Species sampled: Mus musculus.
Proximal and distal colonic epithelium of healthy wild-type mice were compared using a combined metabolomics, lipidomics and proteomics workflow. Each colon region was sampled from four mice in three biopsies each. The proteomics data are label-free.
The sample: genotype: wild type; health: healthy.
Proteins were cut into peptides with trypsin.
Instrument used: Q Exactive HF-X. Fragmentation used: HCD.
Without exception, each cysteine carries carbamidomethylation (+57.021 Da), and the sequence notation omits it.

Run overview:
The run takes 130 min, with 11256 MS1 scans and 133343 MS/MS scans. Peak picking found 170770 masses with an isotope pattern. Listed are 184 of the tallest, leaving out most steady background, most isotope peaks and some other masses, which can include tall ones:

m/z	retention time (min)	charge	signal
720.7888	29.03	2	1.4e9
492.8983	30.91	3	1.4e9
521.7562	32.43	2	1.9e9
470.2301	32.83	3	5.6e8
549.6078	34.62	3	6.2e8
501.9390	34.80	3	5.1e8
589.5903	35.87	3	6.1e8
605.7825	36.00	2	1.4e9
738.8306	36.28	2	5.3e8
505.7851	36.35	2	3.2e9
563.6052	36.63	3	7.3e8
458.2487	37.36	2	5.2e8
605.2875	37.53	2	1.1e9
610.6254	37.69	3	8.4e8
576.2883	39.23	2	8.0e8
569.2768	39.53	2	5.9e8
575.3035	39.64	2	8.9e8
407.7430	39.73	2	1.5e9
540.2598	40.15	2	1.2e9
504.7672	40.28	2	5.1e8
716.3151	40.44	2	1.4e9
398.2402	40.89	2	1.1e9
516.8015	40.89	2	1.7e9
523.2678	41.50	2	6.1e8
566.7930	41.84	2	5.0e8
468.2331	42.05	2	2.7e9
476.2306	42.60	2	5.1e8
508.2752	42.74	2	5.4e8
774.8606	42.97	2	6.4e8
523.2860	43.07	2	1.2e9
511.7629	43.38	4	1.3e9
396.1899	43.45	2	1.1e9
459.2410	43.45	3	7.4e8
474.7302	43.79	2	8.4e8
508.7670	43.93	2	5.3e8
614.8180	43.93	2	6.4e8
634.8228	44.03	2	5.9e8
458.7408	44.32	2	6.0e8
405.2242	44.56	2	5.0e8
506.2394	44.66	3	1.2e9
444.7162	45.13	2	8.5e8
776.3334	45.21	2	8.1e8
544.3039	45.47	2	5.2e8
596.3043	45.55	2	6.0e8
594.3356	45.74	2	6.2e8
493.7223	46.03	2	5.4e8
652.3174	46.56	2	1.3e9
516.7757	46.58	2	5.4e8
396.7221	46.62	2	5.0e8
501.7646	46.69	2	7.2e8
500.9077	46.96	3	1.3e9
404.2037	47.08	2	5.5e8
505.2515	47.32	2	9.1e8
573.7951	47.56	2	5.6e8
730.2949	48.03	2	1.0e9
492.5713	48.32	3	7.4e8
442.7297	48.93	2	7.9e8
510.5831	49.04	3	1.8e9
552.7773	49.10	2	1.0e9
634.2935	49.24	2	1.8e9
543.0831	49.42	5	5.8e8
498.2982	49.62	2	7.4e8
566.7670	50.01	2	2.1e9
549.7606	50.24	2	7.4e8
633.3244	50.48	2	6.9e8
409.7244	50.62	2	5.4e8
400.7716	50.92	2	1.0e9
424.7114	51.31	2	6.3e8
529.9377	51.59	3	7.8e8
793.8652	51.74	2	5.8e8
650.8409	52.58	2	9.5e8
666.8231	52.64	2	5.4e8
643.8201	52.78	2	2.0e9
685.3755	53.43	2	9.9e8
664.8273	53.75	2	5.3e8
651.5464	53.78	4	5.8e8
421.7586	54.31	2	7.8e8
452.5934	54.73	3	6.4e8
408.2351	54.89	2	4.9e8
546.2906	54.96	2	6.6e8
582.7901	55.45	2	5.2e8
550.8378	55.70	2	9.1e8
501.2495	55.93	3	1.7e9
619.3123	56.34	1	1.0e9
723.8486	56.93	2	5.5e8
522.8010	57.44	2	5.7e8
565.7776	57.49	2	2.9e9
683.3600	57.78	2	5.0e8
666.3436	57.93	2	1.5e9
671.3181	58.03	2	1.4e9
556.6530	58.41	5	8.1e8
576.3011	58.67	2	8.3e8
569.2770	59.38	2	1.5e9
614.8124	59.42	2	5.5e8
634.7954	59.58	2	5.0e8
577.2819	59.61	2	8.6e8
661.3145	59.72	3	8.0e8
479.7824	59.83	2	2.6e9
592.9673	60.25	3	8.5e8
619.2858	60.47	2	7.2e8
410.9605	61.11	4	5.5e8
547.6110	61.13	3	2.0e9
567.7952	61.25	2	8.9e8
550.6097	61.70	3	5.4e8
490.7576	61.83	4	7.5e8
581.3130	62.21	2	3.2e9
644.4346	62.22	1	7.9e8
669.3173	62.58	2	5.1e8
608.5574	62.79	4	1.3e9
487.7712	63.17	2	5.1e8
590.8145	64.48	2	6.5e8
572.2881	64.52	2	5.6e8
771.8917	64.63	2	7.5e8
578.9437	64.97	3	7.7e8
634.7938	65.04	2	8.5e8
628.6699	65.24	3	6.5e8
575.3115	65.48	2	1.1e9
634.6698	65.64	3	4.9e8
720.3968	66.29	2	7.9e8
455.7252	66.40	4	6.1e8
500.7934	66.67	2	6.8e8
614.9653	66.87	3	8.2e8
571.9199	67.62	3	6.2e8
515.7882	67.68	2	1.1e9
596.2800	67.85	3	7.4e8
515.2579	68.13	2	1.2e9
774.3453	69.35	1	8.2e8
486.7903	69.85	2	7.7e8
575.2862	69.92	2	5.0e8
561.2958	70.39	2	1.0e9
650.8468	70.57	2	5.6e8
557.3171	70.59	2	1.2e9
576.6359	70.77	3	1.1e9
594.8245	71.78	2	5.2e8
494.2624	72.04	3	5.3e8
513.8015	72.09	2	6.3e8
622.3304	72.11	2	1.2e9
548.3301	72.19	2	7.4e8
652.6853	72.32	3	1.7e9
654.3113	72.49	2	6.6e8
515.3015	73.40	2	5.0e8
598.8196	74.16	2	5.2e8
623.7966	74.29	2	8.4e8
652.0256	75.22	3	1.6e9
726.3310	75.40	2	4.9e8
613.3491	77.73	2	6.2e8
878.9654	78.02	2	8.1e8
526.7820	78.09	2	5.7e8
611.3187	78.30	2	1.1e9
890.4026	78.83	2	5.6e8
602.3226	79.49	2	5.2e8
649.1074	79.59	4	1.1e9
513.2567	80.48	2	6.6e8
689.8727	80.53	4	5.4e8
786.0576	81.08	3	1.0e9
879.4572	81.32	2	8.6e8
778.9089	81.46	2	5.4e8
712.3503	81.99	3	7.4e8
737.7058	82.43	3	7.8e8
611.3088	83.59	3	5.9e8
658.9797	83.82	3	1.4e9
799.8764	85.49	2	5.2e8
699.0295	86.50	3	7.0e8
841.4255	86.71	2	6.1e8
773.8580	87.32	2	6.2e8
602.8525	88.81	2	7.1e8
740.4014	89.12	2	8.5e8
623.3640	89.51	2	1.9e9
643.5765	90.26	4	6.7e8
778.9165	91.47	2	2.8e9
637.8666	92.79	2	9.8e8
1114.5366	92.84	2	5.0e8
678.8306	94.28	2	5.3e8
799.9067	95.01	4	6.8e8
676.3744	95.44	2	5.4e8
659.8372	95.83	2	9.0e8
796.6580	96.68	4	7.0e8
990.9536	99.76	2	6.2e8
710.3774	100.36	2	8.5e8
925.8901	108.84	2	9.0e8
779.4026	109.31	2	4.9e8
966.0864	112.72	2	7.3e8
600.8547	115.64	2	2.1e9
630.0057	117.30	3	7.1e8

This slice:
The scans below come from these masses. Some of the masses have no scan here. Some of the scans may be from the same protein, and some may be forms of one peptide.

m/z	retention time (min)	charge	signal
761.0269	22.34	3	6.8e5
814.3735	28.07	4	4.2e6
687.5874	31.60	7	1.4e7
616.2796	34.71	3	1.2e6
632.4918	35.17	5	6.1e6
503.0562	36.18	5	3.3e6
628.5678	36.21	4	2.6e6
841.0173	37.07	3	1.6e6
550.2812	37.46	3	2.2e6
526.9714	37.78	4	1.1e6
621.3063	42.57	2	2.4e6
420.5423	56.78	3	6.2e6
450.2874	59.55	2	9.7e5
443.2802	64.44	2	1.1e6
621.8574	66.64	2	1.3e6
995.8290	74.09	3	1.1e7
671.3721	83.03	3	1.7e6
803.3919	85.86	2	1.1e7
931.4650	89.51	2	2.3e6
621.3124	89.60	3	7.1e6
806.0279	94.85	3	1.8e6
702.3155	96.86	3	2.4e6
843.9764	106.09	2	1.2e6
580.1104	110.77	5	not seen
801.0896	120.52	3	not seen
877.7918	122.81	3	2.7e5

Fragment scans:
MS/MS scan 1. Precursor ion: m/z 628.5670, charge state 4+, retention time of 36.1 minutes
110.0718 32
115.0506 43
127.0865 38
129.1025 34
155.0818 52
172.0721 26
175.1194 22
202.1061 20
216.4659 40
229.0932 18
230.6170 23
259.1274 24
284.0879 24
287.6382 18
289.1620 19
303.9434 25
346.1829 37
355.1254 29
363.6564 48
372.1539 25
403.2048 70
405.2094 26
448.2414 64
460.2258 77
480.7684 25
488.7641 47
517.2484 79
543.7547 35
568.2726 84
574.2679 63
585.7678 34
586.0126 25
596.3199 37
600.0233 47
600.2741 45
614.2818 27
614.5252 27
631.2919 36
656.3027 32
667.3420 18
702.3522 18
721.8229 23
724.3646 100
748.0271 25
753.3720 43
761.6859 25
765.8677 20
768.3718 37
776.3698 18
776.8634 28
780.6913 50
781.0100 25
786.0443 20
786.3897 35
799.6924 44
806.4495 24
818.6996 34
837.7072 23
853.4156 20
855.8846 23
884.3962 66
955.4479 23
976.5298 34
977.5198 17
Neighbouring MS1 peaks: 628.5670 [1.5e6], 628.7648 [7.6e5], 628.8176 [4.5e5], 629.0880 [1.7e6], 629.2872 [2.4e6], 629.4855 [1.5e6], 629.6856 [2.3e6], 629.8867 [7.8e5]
Best candidate: GPVGPHGPPGKDGTSGHP[+15.9949]GPIGPP[+15.9949]GPR
Est. probability: 35%
Source protein: Collagen alpha-1(III) chain (Col3a1, P08121), if the peptide is right
Fragment annotation: 110.0718: H immonium | 127.0865: a2 | 155.0818: b2 | 175.1194: y1 | 488.7641: y10^2 | 596.3199: y6 | 753.3720: y24^3 | 765.8677: y16^2 | 768.3718: b17^2 | 786.3897: y25^3 | 806.4495: y8 | 853.4156: b10 | 976.5298: y10

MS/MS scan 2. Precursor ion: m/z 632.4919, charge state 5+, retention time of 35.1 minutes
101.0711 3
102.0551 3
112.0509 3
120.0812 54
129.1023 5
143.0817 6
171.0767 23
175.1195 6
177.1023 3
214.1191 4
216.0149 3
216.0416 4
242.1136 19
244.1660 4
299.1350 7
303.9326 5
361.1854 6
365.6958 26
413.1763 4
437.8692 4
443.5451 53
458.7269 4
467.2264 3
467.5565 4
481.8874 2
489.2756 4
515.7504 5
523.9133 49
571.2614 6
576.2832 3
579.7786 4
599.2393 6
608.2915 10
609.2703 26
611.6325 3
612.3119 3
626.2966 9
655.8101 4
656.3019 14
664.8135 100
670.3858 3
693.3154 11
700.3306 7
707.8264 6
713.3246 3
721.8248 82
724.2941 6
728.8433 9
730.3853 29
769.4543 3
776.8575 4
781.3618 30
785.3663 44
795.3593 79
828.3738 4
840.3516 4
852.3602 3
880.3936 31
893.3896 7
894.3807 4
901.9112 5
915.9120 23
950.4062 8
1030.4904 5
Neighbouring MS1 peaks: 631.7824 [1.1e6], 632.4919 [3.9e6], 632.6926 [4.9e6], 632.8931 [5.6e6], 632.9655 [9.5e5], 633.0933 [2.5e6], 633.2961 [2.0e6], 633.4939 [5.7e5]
Best candidate: GGP[+15.9949]GERGEHGPP[+15.9949]GPAGFP[+15.9949]GAP[+15.9949]GQNGEP[+15.9949]GAKGER
Est. probability: 60%
Source protein: Collagen alpha-1(III) chain (Col3a1, P08121), if the peptide is right
Fragment annotation: 101.0711: Q immonium | 102.0551: E immonium | 120.0812: F immonium | 143.0817: GP[+15.9949]-CO internal | 171.0767: GP[+15.9949] internal | 175.1195: y1 | 242.1136: P[+15.9949]GA internal | 299.1350: P[+15.9949]GQ internal | 361.1854: y3 | 365.6958: y7^2 | 413.1763: P[+15.9949]GQN internal | 443.5451: y13^3 | 458.7269: y9^2 | 467.2264: y14^3 | 467.5565: y14^3+i | 489.2756: y4 | 515.7504: y10^2 | 523.9133: y16^3 | 571.2614: y11-NH3^2 | 579.7786: y11^2 | 599.2393: P[+15.9949]GQNGE internal | 608.2915: y12^2 | 609.2703: b13^2 | 655.8101: y13-H2O^2 | 656.3019: y13-NH3^2 | 664.8135: y13^2 | 693.3154: b15^2 | 700.3306: y14^2 | 721.8248: b16^2 | 728.8433: y15^2 | 730.3853: y7 | 776.8575: y16-NH3^2 | 785.3663: y16^2 | 795.3593: b17^2 | 880.3936: b19^2 | 893.3896: b9 | 915.9120: b20^2 | 950.4062: b10 | 1030.4904: y10

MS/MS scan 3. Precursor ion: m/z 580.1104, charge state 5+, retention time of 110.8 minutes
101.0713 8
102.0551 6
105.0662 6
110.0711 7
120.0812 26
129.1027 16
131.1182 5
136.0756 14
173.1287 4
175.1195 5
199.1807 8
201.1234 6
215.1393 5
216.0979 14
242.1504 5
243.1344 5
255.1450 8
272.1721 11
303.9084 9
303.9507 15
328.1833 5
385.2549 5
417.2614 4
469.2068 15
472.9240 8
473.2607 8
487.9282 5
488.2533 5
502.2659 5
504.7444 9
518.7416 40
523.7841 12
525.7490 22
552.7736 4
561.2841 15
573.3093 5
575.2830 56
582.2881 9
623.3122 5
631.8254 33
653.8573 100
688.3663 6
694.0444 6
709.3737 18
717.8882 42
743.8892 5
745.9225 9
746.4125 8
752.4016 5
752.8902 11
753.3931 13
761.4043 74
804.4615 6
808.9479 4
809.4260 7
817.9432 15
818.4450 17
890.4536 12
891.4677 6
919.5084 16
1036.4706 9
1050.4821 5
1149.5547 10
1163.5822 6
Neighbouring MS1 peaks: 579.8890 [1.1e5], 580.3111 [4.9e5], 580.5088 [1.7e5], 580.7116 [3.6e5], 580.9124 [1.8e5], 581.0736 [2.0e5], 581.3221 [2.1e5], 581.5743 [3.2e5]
Best candidate: HKYTYEDVLLLSQFIRPYGGMLPR
Est. probability: 98%
Source protein: Large ribosomal subunit protein mL66 (Mrps18a, Q99N85)
Fragment annotation: 101.0713: Q immonium | 102.0551: E immonium | 110.0711: H immonium | 120.0812: F immonium | 136.0756: Y immonium | 173.1287: LS-CO internal | 175.1195: y1 | 201.1234: LS internal | 216.0979: SQ internal | 255.1450: y2-NH3 | 272.1721: y2 | 385.2549: y3 | 417.2614: FIR internal | 469.2068: b7^2 | 488.2533: b12^3 | 518.7416: b8^2 | 523.7841: y9^2 | 573.3093: y5 | 575.2830: b9^2 | 623.3122: b10-NH3^2 | 631.8254: b10^2 | 653.8573: y11^2 | 688.3663: b11^2 | 709.3737: y12-NH3^2 | 717.8882: y12^2 | 752.4016: y13-H2O^2 | 752.8902: y13-NH3^2 | 753.3931: y13-NH3^2+i | 761.4043: y13^2 | 808.9479: y14-H2O^2 | 809.4260: y14-NH3^2 | 817.9432: y14^2 | 818.4450: y14^2+i | 890.4536: y8 | 1036.4706: b8 | 1149.5547: b9

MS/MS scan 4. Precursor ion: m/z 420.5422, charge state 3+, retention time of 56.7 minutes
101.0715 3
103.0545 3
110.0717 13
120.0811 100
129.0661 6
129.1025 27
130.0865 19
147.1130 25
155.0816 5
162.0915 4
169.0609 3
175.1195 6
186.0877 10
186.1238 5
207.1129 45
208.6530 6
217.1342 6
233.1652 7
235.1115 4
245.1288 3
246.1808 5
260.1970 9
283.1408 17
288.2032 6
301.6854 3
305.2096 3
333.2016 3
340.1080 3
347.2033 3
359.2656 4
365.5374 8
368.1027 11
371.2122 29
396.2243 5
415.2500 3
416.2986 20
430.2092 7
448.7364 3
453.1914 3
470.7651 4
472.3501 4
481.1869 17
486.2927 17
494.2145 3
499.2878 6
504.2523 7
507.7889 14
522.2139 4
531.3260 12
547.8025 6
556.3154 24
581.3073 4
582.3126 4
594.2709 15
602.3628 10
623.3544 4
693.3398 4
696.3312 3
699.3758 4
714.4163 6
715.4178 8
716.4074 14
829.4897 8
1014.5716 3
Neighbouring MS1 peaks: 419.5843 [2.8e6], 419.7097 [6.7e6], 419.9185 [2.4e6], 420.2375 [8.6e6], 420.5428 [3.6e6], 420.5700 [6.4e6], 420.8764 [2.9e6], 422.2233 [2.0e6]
Best candidate: SFECLHPEIK
Est. probability: 99%
Source protein: Complement factor I (Cfi, Q61129)
Fragment annotation: 110.0717: H immonium | 120.0811: F immonium | 129.1025: y1-H2O | 130.0865: y1-NH3 | 147.1130: y1 | 207.1129: a2 | 260.1970: y2 | 448.7364: y7^2 | 486.2927: y4 | 504.2523: y8-H2O^2 | 623.3544: y5
Probably co-isolated: FPGQLNADLRK (3+), giving 245.1288: b2 | 416.2986: y3 | 430.2092: b4 | 531.3260: y4 | 602.3628: y5 | 716.4074: y6 | 829.4897: y7 | 1014.5716: y9

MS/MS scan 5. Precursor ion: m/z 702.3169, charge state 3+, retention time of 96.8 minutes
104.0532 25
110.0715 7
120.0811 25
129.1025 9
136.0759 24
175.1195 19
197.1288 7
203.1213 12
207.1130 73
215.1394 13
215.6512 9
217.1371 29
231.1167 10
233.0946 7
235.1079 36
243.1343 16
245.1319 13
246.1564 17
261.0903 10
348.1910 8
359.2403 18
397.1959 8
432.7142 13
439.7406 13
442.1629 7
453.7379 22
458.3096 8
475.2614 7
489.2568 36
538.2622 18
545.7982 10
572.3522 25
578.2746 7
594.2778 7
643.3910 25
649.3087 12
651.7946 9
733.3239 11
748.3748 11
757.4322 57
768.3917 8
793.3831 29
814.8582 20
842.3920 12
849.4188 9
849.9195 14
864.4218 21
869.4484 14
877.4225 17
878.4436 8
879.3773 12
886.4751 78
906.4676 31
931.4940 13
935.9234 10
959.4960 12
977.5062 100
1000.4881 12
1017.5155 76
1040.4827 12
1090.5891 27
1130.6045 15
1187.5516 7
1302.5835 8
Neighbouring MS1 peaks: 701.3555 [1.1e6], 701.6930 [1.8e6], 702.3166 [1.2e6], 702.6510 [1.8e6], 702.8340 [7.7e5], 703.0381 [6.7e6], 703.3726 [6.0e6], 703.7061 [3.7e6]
Best candidate: SFLEYYDFYEVACKDR
Est. probability: 99%
Source protein: Ubiquitin-conjugating enzyme E2 Z (Ube2z, Q3UE37)
Fragment annotation: 120.0811: F immonium | 136.0759: Y immonium | 175.1195: y1 | 207.1130: a2 | 235.1079: b2 | 348.1910: b3 | 442.1629: YYD internal | 578.2746: y4 | 594.2778: y9^2 | 649.3087: y5 | 651.7946: y10^2 | 733.3239: y11^2 | 748.3748: y6 | 814.8582: y12^2 | 877.4225: y7 | 879.3773: y13^2 | 935.9234: y14^2 | 1040.4827: y8 | 1187.5516: y9 | 1302.5835: y10

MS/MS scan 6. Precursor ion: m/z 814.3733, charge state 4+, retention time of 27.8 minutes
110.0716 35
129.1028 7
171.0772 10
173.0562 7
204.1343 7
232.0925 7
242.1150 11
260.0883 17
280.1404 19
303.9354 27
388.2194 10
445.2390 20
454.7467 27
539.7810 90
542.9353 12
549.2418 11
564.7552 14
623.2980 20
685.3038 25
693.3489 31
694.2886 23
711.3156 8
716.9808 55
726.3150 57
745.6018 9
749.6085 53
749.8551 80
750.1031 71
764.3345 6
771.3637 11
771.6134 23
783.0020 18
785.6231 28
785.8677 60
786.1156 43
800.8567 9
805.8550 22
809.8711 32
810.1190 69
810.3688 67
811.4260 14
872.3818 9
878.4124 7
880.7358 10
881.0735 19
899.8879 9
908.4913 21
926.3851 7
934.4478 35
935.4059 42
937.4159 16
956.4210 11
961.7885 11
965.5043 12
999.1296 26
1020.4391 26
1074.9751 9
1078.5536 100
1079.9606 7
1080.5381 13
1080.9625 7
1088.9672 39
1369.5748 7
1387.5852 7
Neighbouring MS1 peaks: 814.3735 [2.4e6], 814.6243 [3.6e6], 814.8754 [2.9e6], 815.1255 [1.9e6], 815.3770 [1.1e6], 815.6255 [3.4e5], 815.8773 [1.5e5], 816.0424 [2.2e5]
Best candidate: DGSP[+15.9949]GGKGDRGENGSP[+15.9949]GAP[+15.9949]GAP[+15.9949]GHP[+15.9949]GPP[+15.9949]GPVGPSGK
Est. probability: 30%
Source protein: Collagen alpha-1(III) chain (Col3a1, P08121), if the peptide is right
Fragment annotation: 110.0716: H immonium | 129.1028: y1-H2O | 171.0772: P[+15.9949]G internal | 173.0562: b2 | 204.1343: y2 | 232.0925: a3 | 242.1150: P[+15.9949]GA internal | 260.0883: b3 | 388.2194: y4 | 445.2390: y5 | 454.7467: y10^2 | 539.7810: y12^2 | 542.9353: y18^3 | 549.2418: P[+15.9949]GAP[+15.9949]GH internal | 623.2980: y21^3 | 693.3489: y15^2 | 694.2886: b15^2 | 726.3150: b24^3 | 749.6085: y33^4 | 749.8551: y33^4+i | 750.1031: y33^4+2i | 771.3637: y26^3 | 783.0020: b26^3 | 805.8550: b18-H2O^2 | 809.8711: precursor-H2O^4 | 810.1190: precursor-NH3^4 | 810.3688: precursor-NH3^4+i | 811.4260: y9 | 880.7358: y29^3 | 881.0735: y29^3+i | 899.8879: b20^2 | 908.4913: y10 | 926.3851: b10-NH3 | 934.4478: y21^2 | 935.4059: b21^2 | 937.4159: b31^3 | 956.4210: b32^3 | 965.5043: y11 | 999.1296: y33^3 | 1020.4391: b23^2 | 1078.5536: y12 | 1079.9606: b24-H2O^2 | 1088.9672: b24^2 | 1369.5748: b15-H2O | 1387.5852: b15

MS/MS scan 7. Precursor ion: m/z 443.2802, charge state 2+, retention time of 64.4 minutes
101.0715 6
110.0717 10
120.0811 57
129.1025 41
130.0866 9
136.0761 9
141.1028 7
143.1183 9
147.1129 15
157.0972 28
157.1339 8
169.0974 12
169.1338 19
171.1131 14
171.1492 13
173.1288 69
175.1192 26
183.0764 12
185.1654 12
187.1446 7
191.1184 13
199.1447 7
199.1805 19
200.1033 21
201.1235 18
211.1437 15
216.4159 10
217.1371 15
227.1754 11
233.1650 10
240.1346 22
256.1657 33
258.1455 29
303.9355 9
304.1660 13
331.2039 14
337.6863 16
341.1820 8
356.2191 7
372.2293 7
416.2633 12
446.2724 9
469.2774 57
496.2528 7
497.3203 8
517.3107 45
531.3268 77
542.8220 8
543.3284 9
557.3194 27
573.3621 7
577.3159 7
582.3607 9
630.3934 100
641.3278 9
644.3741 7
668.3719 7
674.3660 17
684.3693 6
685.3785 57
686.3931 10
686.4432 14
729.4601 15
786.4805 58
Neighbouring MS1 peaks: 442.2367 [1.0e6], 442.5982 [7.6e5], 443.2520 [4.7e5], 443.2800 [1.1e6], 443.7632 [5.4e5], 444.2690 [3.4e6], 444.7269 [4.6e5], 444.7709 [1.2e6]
Best candidate: VGVVSLGVR
Est. probability: 99%
Source protein: Stabilin-1 (Stab1, Q8R4Y4)
Fragment annotation: 129.1025: a2 | 157.0972: b2 | 175.1192: y1 | 240.1346: SLG-H2O internal | 256.1657: b3 | 258.1455: SLG internal | 331.2039: y3 | 531.3268: y5 | 630.3934: y6 | 729.4601: y7 | 786.4805: y8

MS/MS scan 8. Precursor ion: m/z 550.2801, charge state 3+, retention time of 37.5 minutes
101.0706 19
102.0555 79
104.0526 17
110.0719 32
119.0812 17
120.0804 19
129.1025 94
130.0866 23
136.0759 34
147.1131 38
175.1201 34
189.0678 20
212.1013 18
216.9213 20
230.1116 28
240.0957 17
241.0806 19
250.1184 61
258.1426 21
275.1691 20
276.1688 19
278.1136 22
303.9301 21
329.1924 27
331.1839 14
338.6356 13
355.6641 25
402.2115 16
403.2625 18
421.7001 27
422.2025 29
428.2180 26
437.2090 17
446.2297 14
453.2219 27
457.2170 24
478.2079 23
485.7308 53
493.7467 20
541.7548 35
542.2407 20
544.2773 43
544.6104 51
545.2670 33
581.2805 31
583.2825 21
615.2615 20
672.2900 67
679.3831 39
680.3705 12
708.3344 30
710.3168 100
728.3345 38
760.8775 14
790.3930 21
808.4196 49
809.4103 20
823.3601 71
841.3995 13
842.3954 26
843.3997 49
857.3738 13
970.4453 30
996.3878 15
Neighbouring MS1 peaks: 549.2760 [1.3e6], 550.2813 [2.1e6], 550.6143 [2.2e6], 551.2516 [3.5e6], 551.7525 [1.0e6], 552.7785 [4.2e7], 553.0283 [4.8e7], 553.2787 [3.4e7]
Best candidate: EGQRQELEEFKQK
Est. probability: 99%
Source protein: Protein PET100 homolog, mitochondrial (Pet100, P0DJE0)
Fragment annotation: 101.0706: Q immonium | 102.0555: a1 | 120.0804: F immonium | 129.1025: y1-H2O | 130.0866: y1-NH3 | 147.1131: y1 | 258.1426: y2-NH3 | 275.1691: y2 | 331.1839: y5-H2O^2 | 355.6641: b6-H2O^2 | 403.2625: y3 | 453.2219: b4-H2O | 485.7308: b8^2 | 544.2773: precursor-H2O^3 | 544.6104: precursor-NH3^3 | 581.2805: b5-H2O | 679.3831: y5 | 710.3168: b6-H2O | 728.3345: b6 | 808.4196: y6 | 841.3995: b7 | 970.4453: b8

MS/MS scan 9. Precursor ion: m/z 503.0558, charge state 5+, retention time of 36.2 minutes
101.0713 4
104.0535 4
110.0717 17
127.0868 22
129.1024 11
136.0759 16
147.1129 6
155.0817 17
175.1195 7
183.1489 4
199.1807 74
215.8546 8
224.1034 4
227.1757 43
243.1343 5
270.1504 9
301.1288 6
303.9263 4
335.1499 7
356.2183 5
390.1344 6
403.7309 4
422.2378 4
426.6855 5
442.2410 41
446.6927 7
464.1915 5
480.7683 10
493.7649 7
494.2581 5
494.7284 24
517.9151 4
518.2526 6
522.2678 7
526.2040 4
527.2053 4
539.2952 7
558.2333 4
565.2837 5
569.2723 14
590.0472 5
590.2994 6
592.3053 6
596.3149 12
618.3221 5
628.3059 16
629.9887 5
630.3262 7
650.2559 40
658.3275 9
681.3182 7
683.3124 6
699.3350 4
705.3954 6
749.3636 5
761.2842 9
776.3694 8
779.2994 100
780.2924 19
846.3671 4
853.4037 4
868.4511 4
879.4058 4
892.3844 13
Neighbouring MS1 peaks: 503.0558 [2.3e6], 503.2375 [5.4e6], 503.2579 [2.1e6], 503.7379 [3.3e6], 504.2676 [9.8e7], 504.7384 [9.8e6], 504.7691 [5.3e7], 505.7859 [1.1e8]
Best candidate: GPVGPHGPP[+15.9949]GKDGTSGHPGPIGPP[+15.9949]GPR
Est. probability: 30%
Source protein: Collagen alpha-1(III) chain (Col3a1, P08121), if the peptide is right
Fragment annotation: 110.0717: H immonium | 127.0868: a2 | 155.0817: b2 | 175.1195: y1 | 270.1504: y5^2 | 403.7309: y8^2 | 422.2378: PGPIG internal | 442.2410: y4 | 480.7683: y10^2 | 517.9151: b17^3 | 518.2526: b17^3+i | 522.2678: y5-NH3 | 539.2952: y5 | 569.2723: b19^3 | 596.3149: y6 | 658.3275: b22^3 | 699.3350: b16-NH3^2 | 749.3636: y16-NH3^2 | 776.3694: b17^2 | 853.4037: b19^2

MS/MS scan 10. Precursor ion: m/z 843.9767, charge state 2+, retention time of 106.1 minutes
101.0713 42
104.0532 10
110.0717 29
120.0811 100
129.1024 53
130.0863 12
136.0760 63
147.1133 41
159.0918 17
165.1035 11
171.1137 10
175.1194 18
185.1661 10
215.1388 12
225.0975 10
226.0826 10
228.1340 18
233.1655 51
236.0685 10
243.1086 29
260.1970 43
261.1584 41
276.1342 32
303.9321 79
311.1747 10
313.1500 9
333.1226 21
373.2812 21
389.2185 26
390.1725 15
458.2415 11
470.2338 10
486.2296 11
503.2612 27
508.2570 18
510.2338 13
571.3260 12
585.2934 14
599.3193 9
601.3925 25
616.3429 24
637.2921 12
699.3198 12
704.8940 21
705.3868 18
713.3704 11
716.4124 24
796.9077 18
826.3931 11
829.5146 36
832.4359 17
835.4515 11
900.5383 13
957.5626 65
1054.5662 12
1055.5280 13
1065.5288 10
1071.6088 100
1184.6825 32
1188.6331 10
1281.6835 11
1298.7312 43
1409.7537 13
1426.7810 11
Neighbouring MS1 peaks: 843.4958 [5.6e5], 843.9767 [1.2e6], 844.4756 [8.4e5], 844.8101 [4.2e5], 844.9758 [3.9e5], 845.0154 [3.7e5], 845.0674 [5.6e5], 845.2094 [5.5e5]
Best candidate: IFQNLNGALDEVILK
Est. probability: 99%
Source protein: Multifunctional procollagen lysine hydroxylase and glycosyltransferase LH3 (Plod3, Q9R0E1)
Fragment annotation: 101.0713: Q immonium | 120.0811: F immonium | 129.1024: y1-H2O | 130.0863: y1-NH3 | 147.1133: y1 | 228.1340: NL internal | 233.1655: a2 | 243.1086: QN internal | 260.1970: y2 | 261.1584: b2 | 276.1342: FQ internal | 373.2812: y3 | 389.2185: b3 | 470.2338: QNLN internal | 486.2296: b4-NH3 | 503.2612: b4 | 599.3193: b5-NH3 | 601.3925: y5 | 616.3429: b5 | 704.8940: y13-H2O^2 | 705.3868: y13-NH3^2 | 713.3704: b6-NH3 | 716.4124: y6 | 829.5146: y7 | 835.4515: precursor-NH3^2 | 900.5383: y8 | 957.5626: y9 | 1054.5662: y10-NH3 | 1071.6088: y10 | 1184.6825: y11 | 1298.7312: y12 | 1409.7537: b13-H2O | 1426.7810: y13

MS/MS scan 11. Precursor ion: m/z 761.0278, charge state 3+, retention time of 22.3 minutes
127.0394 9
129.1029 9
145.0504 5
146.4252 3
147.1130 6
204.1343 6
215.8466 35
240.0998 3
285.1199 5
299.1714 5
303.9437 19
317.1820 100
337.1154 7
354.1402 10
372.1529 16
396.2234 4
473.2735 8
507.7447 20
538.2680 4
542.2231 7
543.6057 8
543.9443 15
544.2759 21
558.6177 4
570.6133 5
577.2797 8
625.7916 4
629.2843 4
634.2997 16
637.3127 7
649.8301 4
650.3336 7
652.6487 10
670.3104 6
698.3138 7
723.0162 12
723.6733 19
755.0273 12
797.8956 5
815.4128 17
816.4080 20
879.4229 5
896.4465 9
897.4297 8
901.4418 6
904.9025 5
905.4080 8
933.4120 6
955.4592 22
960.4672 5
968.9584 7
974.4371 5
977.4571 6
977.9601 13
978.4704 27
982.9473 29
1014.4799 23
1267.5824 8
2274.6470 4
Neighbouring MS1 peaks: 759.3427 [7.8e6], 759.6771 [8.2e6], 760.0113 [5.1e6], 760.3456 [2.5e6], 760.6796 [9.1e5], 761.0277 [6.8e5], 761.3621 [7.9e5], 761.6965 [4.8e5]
Best candidate: GGP[+15.9949]GSP[+15.9949]GPKGEKGEP[+15.9949]GGAGADGVP[+15.9949]GK
Est. probability: 35%
Source protein: Collagen alpha-1(III) chain (Col3a1, P08121), if the peptide is right
Fragment annotation: 129.1029: y1-H2O | 147.1130: y1 | 204.1343: y2 | 285.1199: b4 | 299.1714: y3-H2O | 317.1820: y3 | 354.1402: b5-H2O | 372.1529: b5 | 396.2234: P[+15.9949]GPK internal | 473.2735: y5 | 507.7447: y12^2 | 542.2231: b7 | 625.7916: b14-NH3^2 | 634.2997: b14^2 | 723.0162: y24^3 | 755.0273: precursor-H2O^3 | 901.4418: y11 | 904.9025: b21^2 | 905.4080: b21^2+i | 933.4120: b22^2 | 955.4592: y21^2 | 974.4371: b23-NH3^2 | 982.9473: b23^2 | 1014.4799: y12 | 1267.5824: b14

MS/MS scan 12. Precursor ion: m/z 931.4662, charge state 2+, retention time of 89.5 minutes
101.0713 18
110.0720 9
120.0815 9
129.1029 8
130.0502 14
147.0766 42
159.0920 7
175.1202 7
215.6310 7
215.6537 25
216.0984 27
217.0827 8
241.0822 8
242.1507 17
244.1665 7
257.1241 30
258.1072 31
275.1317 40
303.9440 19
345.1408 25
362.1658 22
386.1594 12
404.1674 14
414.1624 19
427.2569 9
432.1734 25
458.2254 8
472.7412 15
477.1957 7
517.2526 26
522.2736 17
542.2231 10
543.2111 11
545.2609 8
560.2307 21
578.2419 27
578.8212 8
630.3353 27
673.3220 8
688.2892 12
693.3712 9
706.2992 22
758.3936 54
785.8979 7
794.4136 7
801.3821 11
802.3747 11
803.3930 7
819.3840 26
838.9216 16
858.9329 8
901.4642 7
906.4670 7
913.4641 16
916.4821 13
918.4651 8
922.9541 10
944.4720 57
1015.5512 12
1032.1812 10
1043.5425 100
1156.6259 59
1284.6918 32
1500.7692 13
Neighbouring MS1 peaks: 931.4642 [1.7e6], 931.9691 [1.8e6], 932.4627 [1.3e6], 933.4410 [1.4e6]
Best candidate: HHEILQWVLQTDSQQ
Est. probability: 99%
Source protein: Leucine-rich repeat-containing protein 59 (Lrrc59, Q922Q8)
Fragment annotation: 101.0713: Q immonium | 110.0720: H immonium | 130.0502: y1-NH3 | 147.0766: y1 | 159.0920: W immonium | 216.0984: SQ internal | 217.0827: TD internal | 242.1507: LQ internal | 257.1241: y2-H2O | 258.1072: y2-NH3 | 275.1317: y2 | 345.1408: y3-NH3 | 362.1658: y3 | 386.1594: b3-H2O | 404.1674: b3 | 432.1734: QTDS internal | 458.2254: LQTD internal | 472.7412: b7^2 | 477.1957: y4 | 517.2526: b4 | 522.2736: b8^2 | 560.2307: y5-H2O | 578.2419: y5 | 578.8212: b9^2 | 630.3353: b5 | 688.2892: y6-H2O | 693.3712: b11^2 | 706.2992: y6 | 758.3936: b6 | 801.3821: y7-H2O | 819.3840: y7 | 916.4821: a7 | 922.9541: precursor-NH3^2 | 944.4720: b7 | 1015.5512: a8 | 1043.5425: b8 | 1156.6259: b9 | 1284.6918: b10 | 1500.7692: b12

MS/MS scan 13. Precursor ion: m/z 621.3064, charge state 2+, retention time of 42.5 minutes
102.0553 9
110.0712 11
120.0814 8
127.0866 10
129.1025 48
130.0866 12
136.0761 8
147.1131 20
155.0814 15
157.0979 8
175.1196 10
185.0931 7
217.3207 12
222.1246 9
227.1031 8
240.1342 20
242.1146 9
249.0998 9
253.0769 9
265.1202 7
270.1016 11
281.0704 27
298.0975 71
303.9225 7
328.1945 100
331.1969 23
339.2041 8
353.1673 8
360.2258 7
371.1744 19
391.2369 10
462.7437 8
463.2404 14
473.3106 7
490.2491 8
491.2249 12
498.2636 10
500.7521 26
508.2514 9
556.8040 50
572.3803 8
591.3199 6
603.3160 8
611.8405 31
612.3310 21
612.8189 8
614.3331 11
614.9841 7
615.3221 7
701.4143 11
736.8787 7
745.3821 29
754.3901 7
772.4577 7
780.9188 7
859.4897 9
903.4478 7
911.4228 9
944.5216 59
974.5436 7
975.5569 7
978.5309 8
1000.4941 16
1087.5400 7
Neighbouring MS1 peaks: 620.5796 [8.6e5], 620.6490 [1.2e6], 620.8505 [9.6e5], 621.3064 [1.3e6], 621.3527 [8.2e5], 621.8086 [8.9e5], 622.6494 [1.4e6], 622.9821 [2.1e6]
Best candidate: CHPLQFQPSK
Est. probability: 90%
Source protein: Arginyl-tRNA--protein transferase 1 (Ate1, Q9Z2A5)
Fragment annotation: 110.0712: H immonium | 120.0814: F immonium | 129.1025: y1-H2O | 130.0866: y1-NH3 | 147.1131: y1 | 270.1016: a2 | 298.0975: b2 | 331.1969: y3 | 339.2041: PLQ internal | 614.3331: PLQFQ internal | 911.4228: b7 | 944.5216: y8

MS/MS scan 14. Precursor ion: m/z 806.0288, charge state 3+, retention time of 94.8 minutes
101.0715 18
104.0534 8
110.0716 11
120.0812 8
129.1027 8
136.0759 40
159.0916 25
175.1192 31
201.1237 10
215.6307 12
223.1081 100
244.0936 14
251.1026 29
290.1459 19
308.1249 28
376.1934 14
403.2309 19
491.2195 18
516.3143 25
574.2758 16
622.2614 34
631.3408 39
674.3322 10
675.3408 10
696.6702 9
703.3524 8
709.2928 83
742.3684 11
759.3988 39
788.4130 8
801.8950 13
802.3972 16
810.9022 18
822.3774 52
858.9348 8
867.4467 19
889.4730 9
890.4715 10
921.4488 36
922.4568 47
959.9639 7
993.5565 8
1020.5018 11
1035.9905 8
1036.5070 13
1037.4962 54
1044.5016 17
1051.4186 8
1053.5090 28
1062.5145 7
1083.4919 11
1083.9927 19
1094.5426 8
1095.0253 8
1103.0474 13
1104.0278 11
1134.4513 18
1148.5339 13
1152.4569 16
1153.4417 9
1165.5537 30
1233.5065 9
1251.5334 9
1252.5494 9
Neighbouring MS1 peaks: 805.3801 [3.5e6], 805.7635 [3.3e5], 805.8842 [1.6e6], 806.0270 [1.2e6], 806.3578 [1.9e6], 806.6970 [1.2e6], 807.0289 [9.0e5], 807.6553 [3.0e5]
Best candidate: SYGMWAHSMTVQDYQDLIDR
Est. probability: 99%
Source protein: Arginyl-tRNA--protein transferase 1 (Ate1, Q9Z2A5)
Fragment annotation: 101.0715: Q immonium | 104.0534: M immonium | 110.0716: H immonium | 136.0759: Y immonium | 159.0916: W immonium | 175.1192: y1 | 201.1237: TV internal | 223.1081: a2 | 244.0936: QD internal | 251.1026: b2 | 290.1459: y2 | 308.1249: b3 | 403.2309: y3 | 516.3143: y4 | 574.2758: y9-H2O^2 | 631.3408: y5 | 674.3322: y11-H2O^2 | 742.3684: y6-NH3 | 759.3988: y6 | 922.4568: y7 | 1037.4962: y8 | 1051.4186: b9 | 1083.4919: y18^2 | 1083.9927: y18^2+i | 1134.4513: b10-H2O | 1148.5339: y9-NH3 | 1152.4569: b10 | 1165.5537: y9 | 1233.5065: b11-H2O | 1251.5334: b11

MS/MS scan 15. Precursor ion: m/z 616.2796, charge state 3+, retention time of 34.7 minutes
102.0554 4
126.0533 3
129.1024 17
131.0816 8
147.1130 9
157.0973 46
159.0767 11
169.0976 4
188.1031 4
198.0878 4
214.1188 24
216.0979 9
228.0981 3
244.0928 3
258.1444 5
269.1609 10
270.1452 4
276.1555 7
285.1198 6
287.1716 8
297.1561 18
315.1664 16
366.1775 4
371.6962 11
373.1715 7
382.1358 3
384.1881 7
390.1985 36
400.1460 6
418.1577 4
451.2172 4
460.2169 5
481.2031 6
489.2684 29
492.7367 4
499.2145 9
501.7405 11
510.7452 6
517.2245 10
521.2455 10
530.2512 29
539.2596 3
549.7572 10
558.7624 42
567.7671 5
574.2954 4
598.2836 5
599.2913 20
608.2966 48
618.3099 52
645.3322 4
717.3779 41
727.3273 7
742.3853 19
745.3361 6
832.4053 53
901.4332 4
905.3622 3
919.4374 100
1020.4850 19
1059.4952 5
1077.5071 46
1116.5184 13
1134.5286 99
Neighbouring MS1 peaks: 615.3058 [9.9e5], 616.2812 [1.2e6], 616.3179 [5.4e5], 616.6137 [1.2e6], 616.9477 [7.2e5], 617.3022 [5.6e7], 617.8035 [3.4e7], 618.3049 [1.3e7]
Best candidate: KMDESEANEAPAGEAAAR
Est. probability: 60%
Source protein: Oxidation resistance protein 1 (Oxr1, Q4KMM3), if the peptide is right
Fragment annotation: 102.0554: E immonium | 371.6962: y8^2 | 574.2954: y6 | 645.3322: y7 | 742.3853: y8 | 905.3622: b8

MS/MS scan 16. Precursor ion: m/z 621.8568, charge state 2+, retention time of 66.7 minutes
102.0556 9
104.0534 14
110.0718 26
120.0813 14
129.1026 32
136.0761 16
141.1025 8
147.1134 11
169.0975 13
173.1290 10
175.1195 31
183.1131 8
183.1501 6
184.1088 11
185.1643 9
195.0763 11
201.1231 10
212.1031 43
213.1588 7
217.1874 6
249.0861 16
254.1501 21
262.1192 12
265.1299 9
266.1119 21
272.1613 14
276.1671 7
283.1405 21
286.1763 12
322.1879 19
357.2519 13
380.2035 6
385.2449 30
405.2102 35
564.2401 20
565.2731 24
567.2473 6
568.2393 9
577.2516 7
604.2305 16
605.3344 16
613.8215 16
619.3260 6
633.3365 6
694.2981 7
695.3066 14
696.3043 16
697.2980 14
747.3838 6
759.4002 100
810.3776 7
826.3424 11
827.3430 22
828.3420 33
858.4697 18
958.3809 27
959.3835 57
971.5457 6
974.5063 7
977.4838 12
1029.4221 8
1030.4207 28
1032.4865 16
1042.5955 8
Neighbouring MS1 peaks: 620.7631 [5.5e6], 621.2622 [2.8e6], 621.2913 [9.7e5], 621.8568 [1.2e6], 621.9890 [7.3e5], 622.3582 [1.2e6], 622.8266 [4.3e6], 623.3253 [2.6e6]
Best candidate: VTALVPSESAIR
Est. probability: 90%
Source protein: Stabilin-1 (Stab1, Q8R4Y4)
Fragment annotation: 102.0556: E immonium | 173.1290: a2 | 175.1195: y1 | 183.1131: b2-H2O | 201.1231: b2 | 254.1501: b3-H2O | 272.1613: b3 | 286.1763: TAL internal | 357.2519: a4 | 380.2035: y7^2 | 385.2449: b4 | 759.4002: y7 | 858.4697: y8 | 971.5457: y9 | 1042.5955: y10

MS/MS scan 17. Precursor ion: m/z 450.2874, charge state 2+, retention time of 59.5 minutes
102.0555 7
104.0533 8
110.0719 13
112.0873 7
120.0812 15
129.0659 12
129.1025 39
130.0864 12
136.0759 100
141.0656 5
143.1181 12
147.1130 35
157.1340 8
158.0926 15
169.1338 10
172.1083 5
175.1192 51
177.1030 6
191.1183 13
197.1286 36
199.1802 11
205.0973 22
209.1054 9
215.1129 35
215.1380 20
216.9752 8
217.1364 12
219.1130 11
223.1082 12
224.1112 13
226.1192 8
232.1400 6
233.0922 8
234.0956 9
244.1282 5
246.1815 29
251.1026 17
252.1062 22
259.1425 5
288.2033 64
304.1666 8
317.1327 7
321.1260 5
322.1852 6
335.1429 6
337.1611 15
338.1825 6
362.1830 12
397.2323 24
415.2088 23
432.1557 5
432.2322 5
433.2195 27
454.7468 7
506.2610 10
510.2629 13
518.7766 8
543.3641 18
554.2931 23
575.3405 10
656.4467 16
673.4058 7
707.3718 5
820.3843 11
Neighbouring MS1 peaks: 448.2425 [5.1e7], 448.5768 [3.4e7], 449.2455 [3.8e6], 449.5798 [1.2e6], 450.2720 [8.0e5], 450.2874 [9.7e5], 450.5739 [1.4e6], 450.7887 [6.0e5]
Best candidate: DKLAAILR
Est. probability: 90%
Lower-ranked matches: DKLLIAAR [5%]
More than one peptide fits the precursor and some of the fragments.
Source protein: Stabilin-1 (Stab1, Q8R4Y4)
Fragment annotation for the first candidate: 112.0873: R-NH3 immonium | 158.0926: y1-NH3 | 175.1192: y1 | 226.1192: b2-H2O | 244.1282: b2 | 288.2033: y2 | 543.3641: y5 | 656.4467: y6

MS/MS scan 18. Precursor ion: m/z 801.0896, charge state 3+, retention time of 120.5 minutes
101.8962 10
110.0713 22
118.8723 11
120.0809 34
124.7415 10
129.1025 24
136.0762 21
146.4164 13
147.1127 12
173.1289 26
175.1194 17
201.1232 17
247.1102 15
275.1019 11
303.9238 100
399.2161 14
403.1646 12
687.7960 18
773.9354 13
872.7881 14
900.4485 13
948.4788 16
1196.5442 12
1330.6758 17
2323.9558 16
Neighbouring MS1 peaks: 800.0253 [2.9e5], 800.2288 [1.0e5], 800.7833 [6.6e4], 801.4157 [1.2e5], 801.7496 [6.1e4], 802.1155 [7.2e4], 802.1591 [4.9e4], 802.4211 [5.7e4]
Best candidate: no peptide assigned

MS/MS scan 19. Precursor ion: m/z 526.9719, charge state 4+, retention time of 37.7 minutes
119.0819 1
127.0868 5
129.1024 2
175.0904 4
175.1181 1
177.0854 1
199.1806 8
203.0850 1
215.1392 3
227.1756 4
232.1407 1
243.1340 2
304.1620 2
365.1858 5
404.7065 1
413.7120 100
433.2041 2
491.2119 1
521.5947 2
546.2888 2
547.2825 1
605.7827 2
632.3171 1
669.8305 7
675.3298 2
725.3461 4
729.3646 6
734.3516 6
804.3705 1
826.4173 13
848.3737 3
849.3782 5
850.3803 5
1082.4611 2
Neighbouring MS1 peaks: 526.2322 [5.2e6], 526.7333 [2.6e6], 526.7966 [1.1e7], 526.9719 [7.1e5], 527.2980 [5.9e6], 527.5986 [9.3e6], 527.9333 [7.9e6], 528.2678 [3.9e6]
Best candidate: TCSCDATHTVGDGITCHGR
Est. probability: 60%
Source protein: Stabilin-1 (Stab1, Q8R4Y4), if the peptide is right
Fragment annotation: 175.1181: y1 | 232.1407: y2 | 725.3461: y6-H2O

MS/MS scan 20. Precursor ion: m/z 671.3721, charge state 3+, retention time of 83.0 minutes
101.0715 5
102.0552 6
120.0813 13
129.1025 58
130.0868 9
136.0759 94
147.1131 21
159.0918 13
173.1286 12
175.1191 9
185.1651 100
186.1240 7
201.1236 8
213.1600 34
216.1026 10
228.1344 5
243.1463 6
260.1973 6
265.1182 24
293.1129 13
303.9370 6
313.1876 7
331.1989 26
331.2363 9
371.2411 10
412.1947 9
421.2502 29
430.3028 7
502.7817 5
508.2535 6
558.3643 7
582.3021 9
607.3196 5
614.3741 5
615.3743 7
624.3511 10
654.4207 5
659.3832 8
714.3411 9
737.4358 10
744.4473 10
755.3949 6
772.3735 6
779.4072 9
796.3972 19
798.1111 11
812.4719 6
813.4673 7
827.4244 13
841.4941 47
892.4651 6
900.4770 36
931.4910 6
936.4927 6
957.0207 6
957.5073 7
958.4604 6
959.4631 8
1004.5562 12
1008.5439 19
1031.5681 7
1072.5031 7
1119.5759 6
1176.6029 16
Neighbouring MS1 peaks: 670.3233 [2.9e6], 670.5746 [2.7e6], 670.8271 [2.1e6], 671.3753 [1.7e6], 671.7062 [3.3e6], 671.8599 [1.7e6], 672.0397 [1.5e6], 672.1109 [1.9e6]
Best candidate: VIGGKPANVGDYPWQVAIK
Est. probability: 99%
Source protein: Complement factor I (Cfi, Q61129)
Fragment annotation: 101.0715: Q immonium | 129.1025: y1-H2O | 130.0868: y1-NH3 | 136.0759: Y immonium | 147.1131: y1 | 159.0918: W immonium | 185.1651: a2 | 186.1240: GK internal | 213.1600: b2 | 228.1344: QV internal | 243.1463: GGK internal | 260.1973: y2 | 331.2363: y3 | 421.2502: y7^2 | 430.3028: y4 | 502.7817: y8^2 | 558.3643: y5 | 582.3021: PWQVA internal | 737.4358: b8 | 744.4473: y6 | 779.4072: y14^2 | 841.4941: y7 | 900.4770: y17^2 | 957.0207: y18^2 | 1004.5562: y8 | 1008.5439: b11 | 1119.5759: y9 | 1176.6029: y10

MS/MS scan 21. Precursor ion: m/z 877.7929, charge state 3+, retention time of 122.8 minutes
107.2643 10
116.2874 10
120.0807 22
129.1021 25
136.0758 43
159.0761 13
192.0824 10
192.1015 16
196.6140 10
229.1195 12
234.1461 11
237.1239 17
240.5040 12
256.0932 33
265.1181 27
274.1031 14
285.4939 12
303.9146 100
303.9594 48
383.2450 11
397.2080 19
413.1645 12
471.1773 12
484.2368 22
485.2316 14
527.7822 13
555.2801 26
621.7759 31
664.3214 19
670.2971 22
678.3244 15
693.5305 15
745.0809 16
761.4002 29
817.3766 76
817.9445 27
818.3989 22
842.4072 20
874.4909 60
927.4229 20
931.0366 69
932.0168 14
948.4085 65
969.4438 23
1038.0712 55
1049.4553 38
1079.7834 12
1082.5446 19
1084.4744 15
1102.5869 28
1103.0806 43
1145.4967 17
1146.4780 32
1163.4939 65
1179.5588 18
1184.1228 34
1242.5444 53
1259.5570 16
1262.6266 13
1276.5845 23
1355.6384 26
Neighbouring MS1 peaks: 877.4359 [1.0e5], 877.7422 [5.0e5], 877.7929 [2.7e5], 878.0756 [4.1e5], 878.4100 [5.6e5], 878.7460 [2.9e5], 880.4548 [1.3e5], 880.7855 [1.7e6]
Best candidate: YTYEDVLLLSQFIRPYGGMLPR
Est. probability: 90%
Source protein: Large ribosomal subunit protein mL66 (Mrps18a, Q99N85)
Fragment annotation: 120.0807: F immonium | 136.0758: Y immonium | 237.1239: a2 | 265.1181: b2 | 397.2080: y7^2 | 761.4002: y13^2 | 817.9445: y14^2 | 874.4909: y15^2 | 931.0366: y16^2 | 1038.0712: y18^2 | 1102.5869: y19^2 | 1103.0806: y19^2+i | 1184.1228: y20^2

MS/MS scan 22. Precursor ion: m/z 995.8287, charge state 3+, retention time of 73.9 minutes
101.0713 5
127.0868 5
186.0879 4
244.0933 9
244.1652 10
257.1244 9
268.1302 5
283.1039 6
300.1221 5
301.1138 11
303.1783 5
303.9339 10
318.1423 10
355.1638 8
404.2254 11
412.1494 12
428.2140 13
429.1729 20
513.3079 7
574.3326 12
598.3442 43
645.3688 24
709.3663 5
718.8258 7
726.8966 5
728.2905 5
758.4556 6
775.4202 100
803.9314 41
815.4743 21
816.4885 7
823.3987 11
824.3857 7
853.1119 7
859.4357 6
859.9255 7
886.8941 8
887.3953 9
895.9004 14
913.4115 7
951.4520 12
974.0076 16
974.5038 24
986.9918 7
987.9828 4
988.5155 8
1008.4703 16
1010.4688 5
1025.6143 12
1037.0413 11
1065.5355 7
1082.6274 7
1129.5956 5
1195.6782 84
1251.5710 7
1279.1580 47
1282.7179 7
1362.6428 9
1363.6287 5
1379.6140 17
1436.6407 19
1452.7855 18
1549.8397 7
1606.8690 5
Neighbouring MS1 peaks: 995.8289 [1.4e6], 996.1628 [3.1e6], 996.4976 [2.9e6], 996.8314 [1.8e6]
Best candidate: GDAGQP[+15.9949]GEKGPP[+15.9949]GAQGPP[+15.9949]GSP[+15.9949]GPLGIAGLTGAR
Est. probability: 70%
Source protein: Collagen alpha-1(III) chain (Col3a1, P08121), if the peptide is right
Fragment annotation: 101.0713: Q immonium | 186.0879: GQ internal | 244.0933: b3 | 257.1244: AGQ internal | 268.1302: GPP[+15.9949] internal | 283.1039: b4-H2O | 300.1221: P[+15.9949]GE internal | 301.1138: b4 | 303.1783: y3 | 355.1638: PP[+15.9949]GS internal | 404.2254: y4 | 412.1494: b5-NH3 | 428.2140: P[+15.9949]GEK internal | 429.1729: b5 | 513.3079: y11^2 | 574.3326: y6 | 598.3442: y13^2 | 645.3688: y7 | 718.8258: b16^2 | 726.8966: y16^2 | 728.2905: b8 | 758.4556: y8 | 775.4202: y17^2 | 803.9314: y18^2 | 815.4743: y9 | 886.8941: b20-H2O^2 | 887.3953: b20-NH3^2 | 895.9004: b20^2 | 913.4115: b10 | 988.5155: y22^2 | 1010.4688: b11 | 1025.6143: y11 | 1037.0413: y23^2 | 1082.6274: y12 | 1129.5956: y25^2 | 1195.6782: y13 | 1251.5710: b14 | 1279.1580: y28^2 | 1282.7179: y14 | 1379.6140: b15 | 1436.6407: b16 | 1452.7855: y16 | 1549.8397: y17 | 1606.8690: y18

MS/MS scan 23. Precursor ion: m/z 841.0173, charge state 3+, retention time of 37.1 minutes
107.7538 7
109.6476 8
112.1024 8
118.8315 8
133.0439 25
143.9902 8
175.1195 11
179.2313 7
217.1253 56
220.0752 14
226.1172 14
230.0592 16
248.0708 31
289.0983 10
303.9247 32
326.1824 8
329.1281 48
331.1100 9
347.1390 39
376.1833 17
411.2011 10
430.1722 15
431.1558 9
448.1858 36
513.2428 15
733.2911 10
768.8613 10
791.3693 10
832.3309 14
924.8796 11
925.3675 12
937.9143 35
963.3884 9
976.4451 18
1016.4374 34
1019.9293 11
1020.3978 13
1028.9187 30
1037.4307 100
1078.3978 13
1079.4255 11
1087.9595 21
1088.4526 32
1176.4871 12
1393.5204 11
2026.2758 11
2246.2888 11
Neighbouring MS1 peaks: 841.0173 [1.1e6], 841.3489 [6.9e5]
Best candidate: CSVTPQGQAQCQCPENYHGDGK
Est. probability: 90%
Source protein: Stabilin-1 (Stab1, Q8R4Y4)
Fragment annotation: 133.0439: a1 | 220.0752: a2 | 226.1172: PQ internal | 230.0592: b2-H2O | 248.0708: b2 | 289.0983: QC internal | 329.1281: b3-H2O | 347.1390: b3 | 376.1833: y4 | 411.2011: PQGQ internal | 430.1722: b4-H2O | 448.1858: b4 | 513.2428: y5 | 832.3309: y14^2 | 924.8796: y16^2 | 1016.4374: y9 | 1028.9187: y18-NH3^2 | 1037.4307: y18^2 | 1079.4255: y19-NH3^2 | 1087.9595: y19^2 | 1088.4526: y19^2+i | 1176.4871: y10

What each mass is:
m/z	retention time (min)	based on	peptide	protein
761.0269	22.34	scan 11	GGP[+15.9949]GSP[+15.9949]GPKGEKGEP[+15.9949]GGAGADGVP[+15.9949]GK (only a guess)	Col3a1, if the peptide is right
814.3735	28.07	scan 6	DGSP[+15.9949]GGKGDRGENGSP[+15.9949]GAP[+15.9949]GAP[+15.9949]GHP[+15.9949]GPP[+15.9949]GPVGPSGK (only a guess)	Col3a1, if the peptide is right
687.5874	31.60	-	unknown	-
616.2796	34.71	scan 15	KMDESEANEAPAGEAAAR (uncertain)	Oxr1, if the peptide is right
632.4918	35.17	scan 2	GGP[+15.9949]GERGEHGPP[+15.9949]GPAGFP[+15.9949]GAP[+15.9949]GQNGEP[+15.9949]GAKGER (uncertain)	Col3a1, if the peptide is right
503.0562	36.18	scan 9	GPVGPHGPP[+15.9949]GKDGTSGHPGPIGPP[+15.9949]GPR (only a guess)	Col3a1, if the peptide is right
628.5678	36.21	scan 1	GPVGPHGPPGKDGTSGHP[+15.9949]GPIGPP[+15.9949]GPR (only a guess)	Col3a1, if the peptide is right
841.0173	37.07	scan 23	CSVTPQGQAQCQCPENYHGDGK	Stab1
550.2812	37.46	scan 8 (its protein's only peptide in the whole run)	EGQRQELEEFKQK	Pet100 (rests on one peptide)
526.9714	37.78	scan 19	TCSCDATHTVGDGITCHGR (uncertain)	Stab1, if the peptide is right
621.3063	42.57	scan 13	CHPLQFQPSK	Ate1
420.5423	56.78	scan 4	SFECLHPEIK	Cfi
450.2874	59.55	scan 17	DKLAAILR	Stab1
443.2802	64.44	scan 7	VGVVSLGVR	Stab1
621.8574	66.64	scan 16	VTALVPSESAIR	Stab1
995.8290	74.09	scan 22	GDAGQP[+15.9949]GEKGPP[+15.9949]GAQGPP[+15.9949]GSP[+15.9949]GPLGIAGLTGAR (uncertain)	Col3a1, if the peptide is right
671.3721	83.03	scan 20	VIGGKPANVGDYPWQVAIK	Cfi
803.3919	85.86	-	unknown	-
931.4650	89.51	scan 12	HHEILQWVLQTDSQQ	Lrrc59
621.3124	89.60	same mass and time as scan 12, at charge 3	HHEILQWVLQTDSQQ	Lrrc59
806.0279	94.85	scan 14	SYGMWAHSMTVQDYQDLIDR	Ate1
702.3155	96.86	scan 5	SFLEYYDFYEVACKDR	Ube2z
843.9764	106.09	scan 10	IFQNLNGALDEVILK	Plod3
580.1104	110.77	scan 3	HKYTYEDVLLLSQFIRPYGGMLPR	Mrps18a
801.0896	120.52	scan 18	unknown	-
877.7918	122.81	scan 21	YTYEDVLLLSQFIRPYGGMLPR	Mrps18a

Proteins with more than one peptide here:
- Scans 3 and 21: 2 peptides of Large ribosomal subunit protein mL66 (Mrps18a, Q99N85). These scans cover residues 79-102 of its 196 residues.
- Scans 4 and 20: 2 peptides of Complement factor I (Cfi, Q61129). These scans cover residues 93-102 and 361-379 of its 603 residues.
- Scans 7, 16, 17 and 23: 4 peptides of Stabilin-1 (Stab1, Q8R4Y4). These scans cover residues 248-269, 1022-1033, 1790-1797 and 2280-2288 of its 2571 residues. Scan 19 may belong here too.
- Scans 13 and 14: 2 peptides of Arginyl-tRNA--protein transferase 1 (Ate1, Q9Z2A5). These scans cover residues 34-53 and 79-88 of its 516 residues.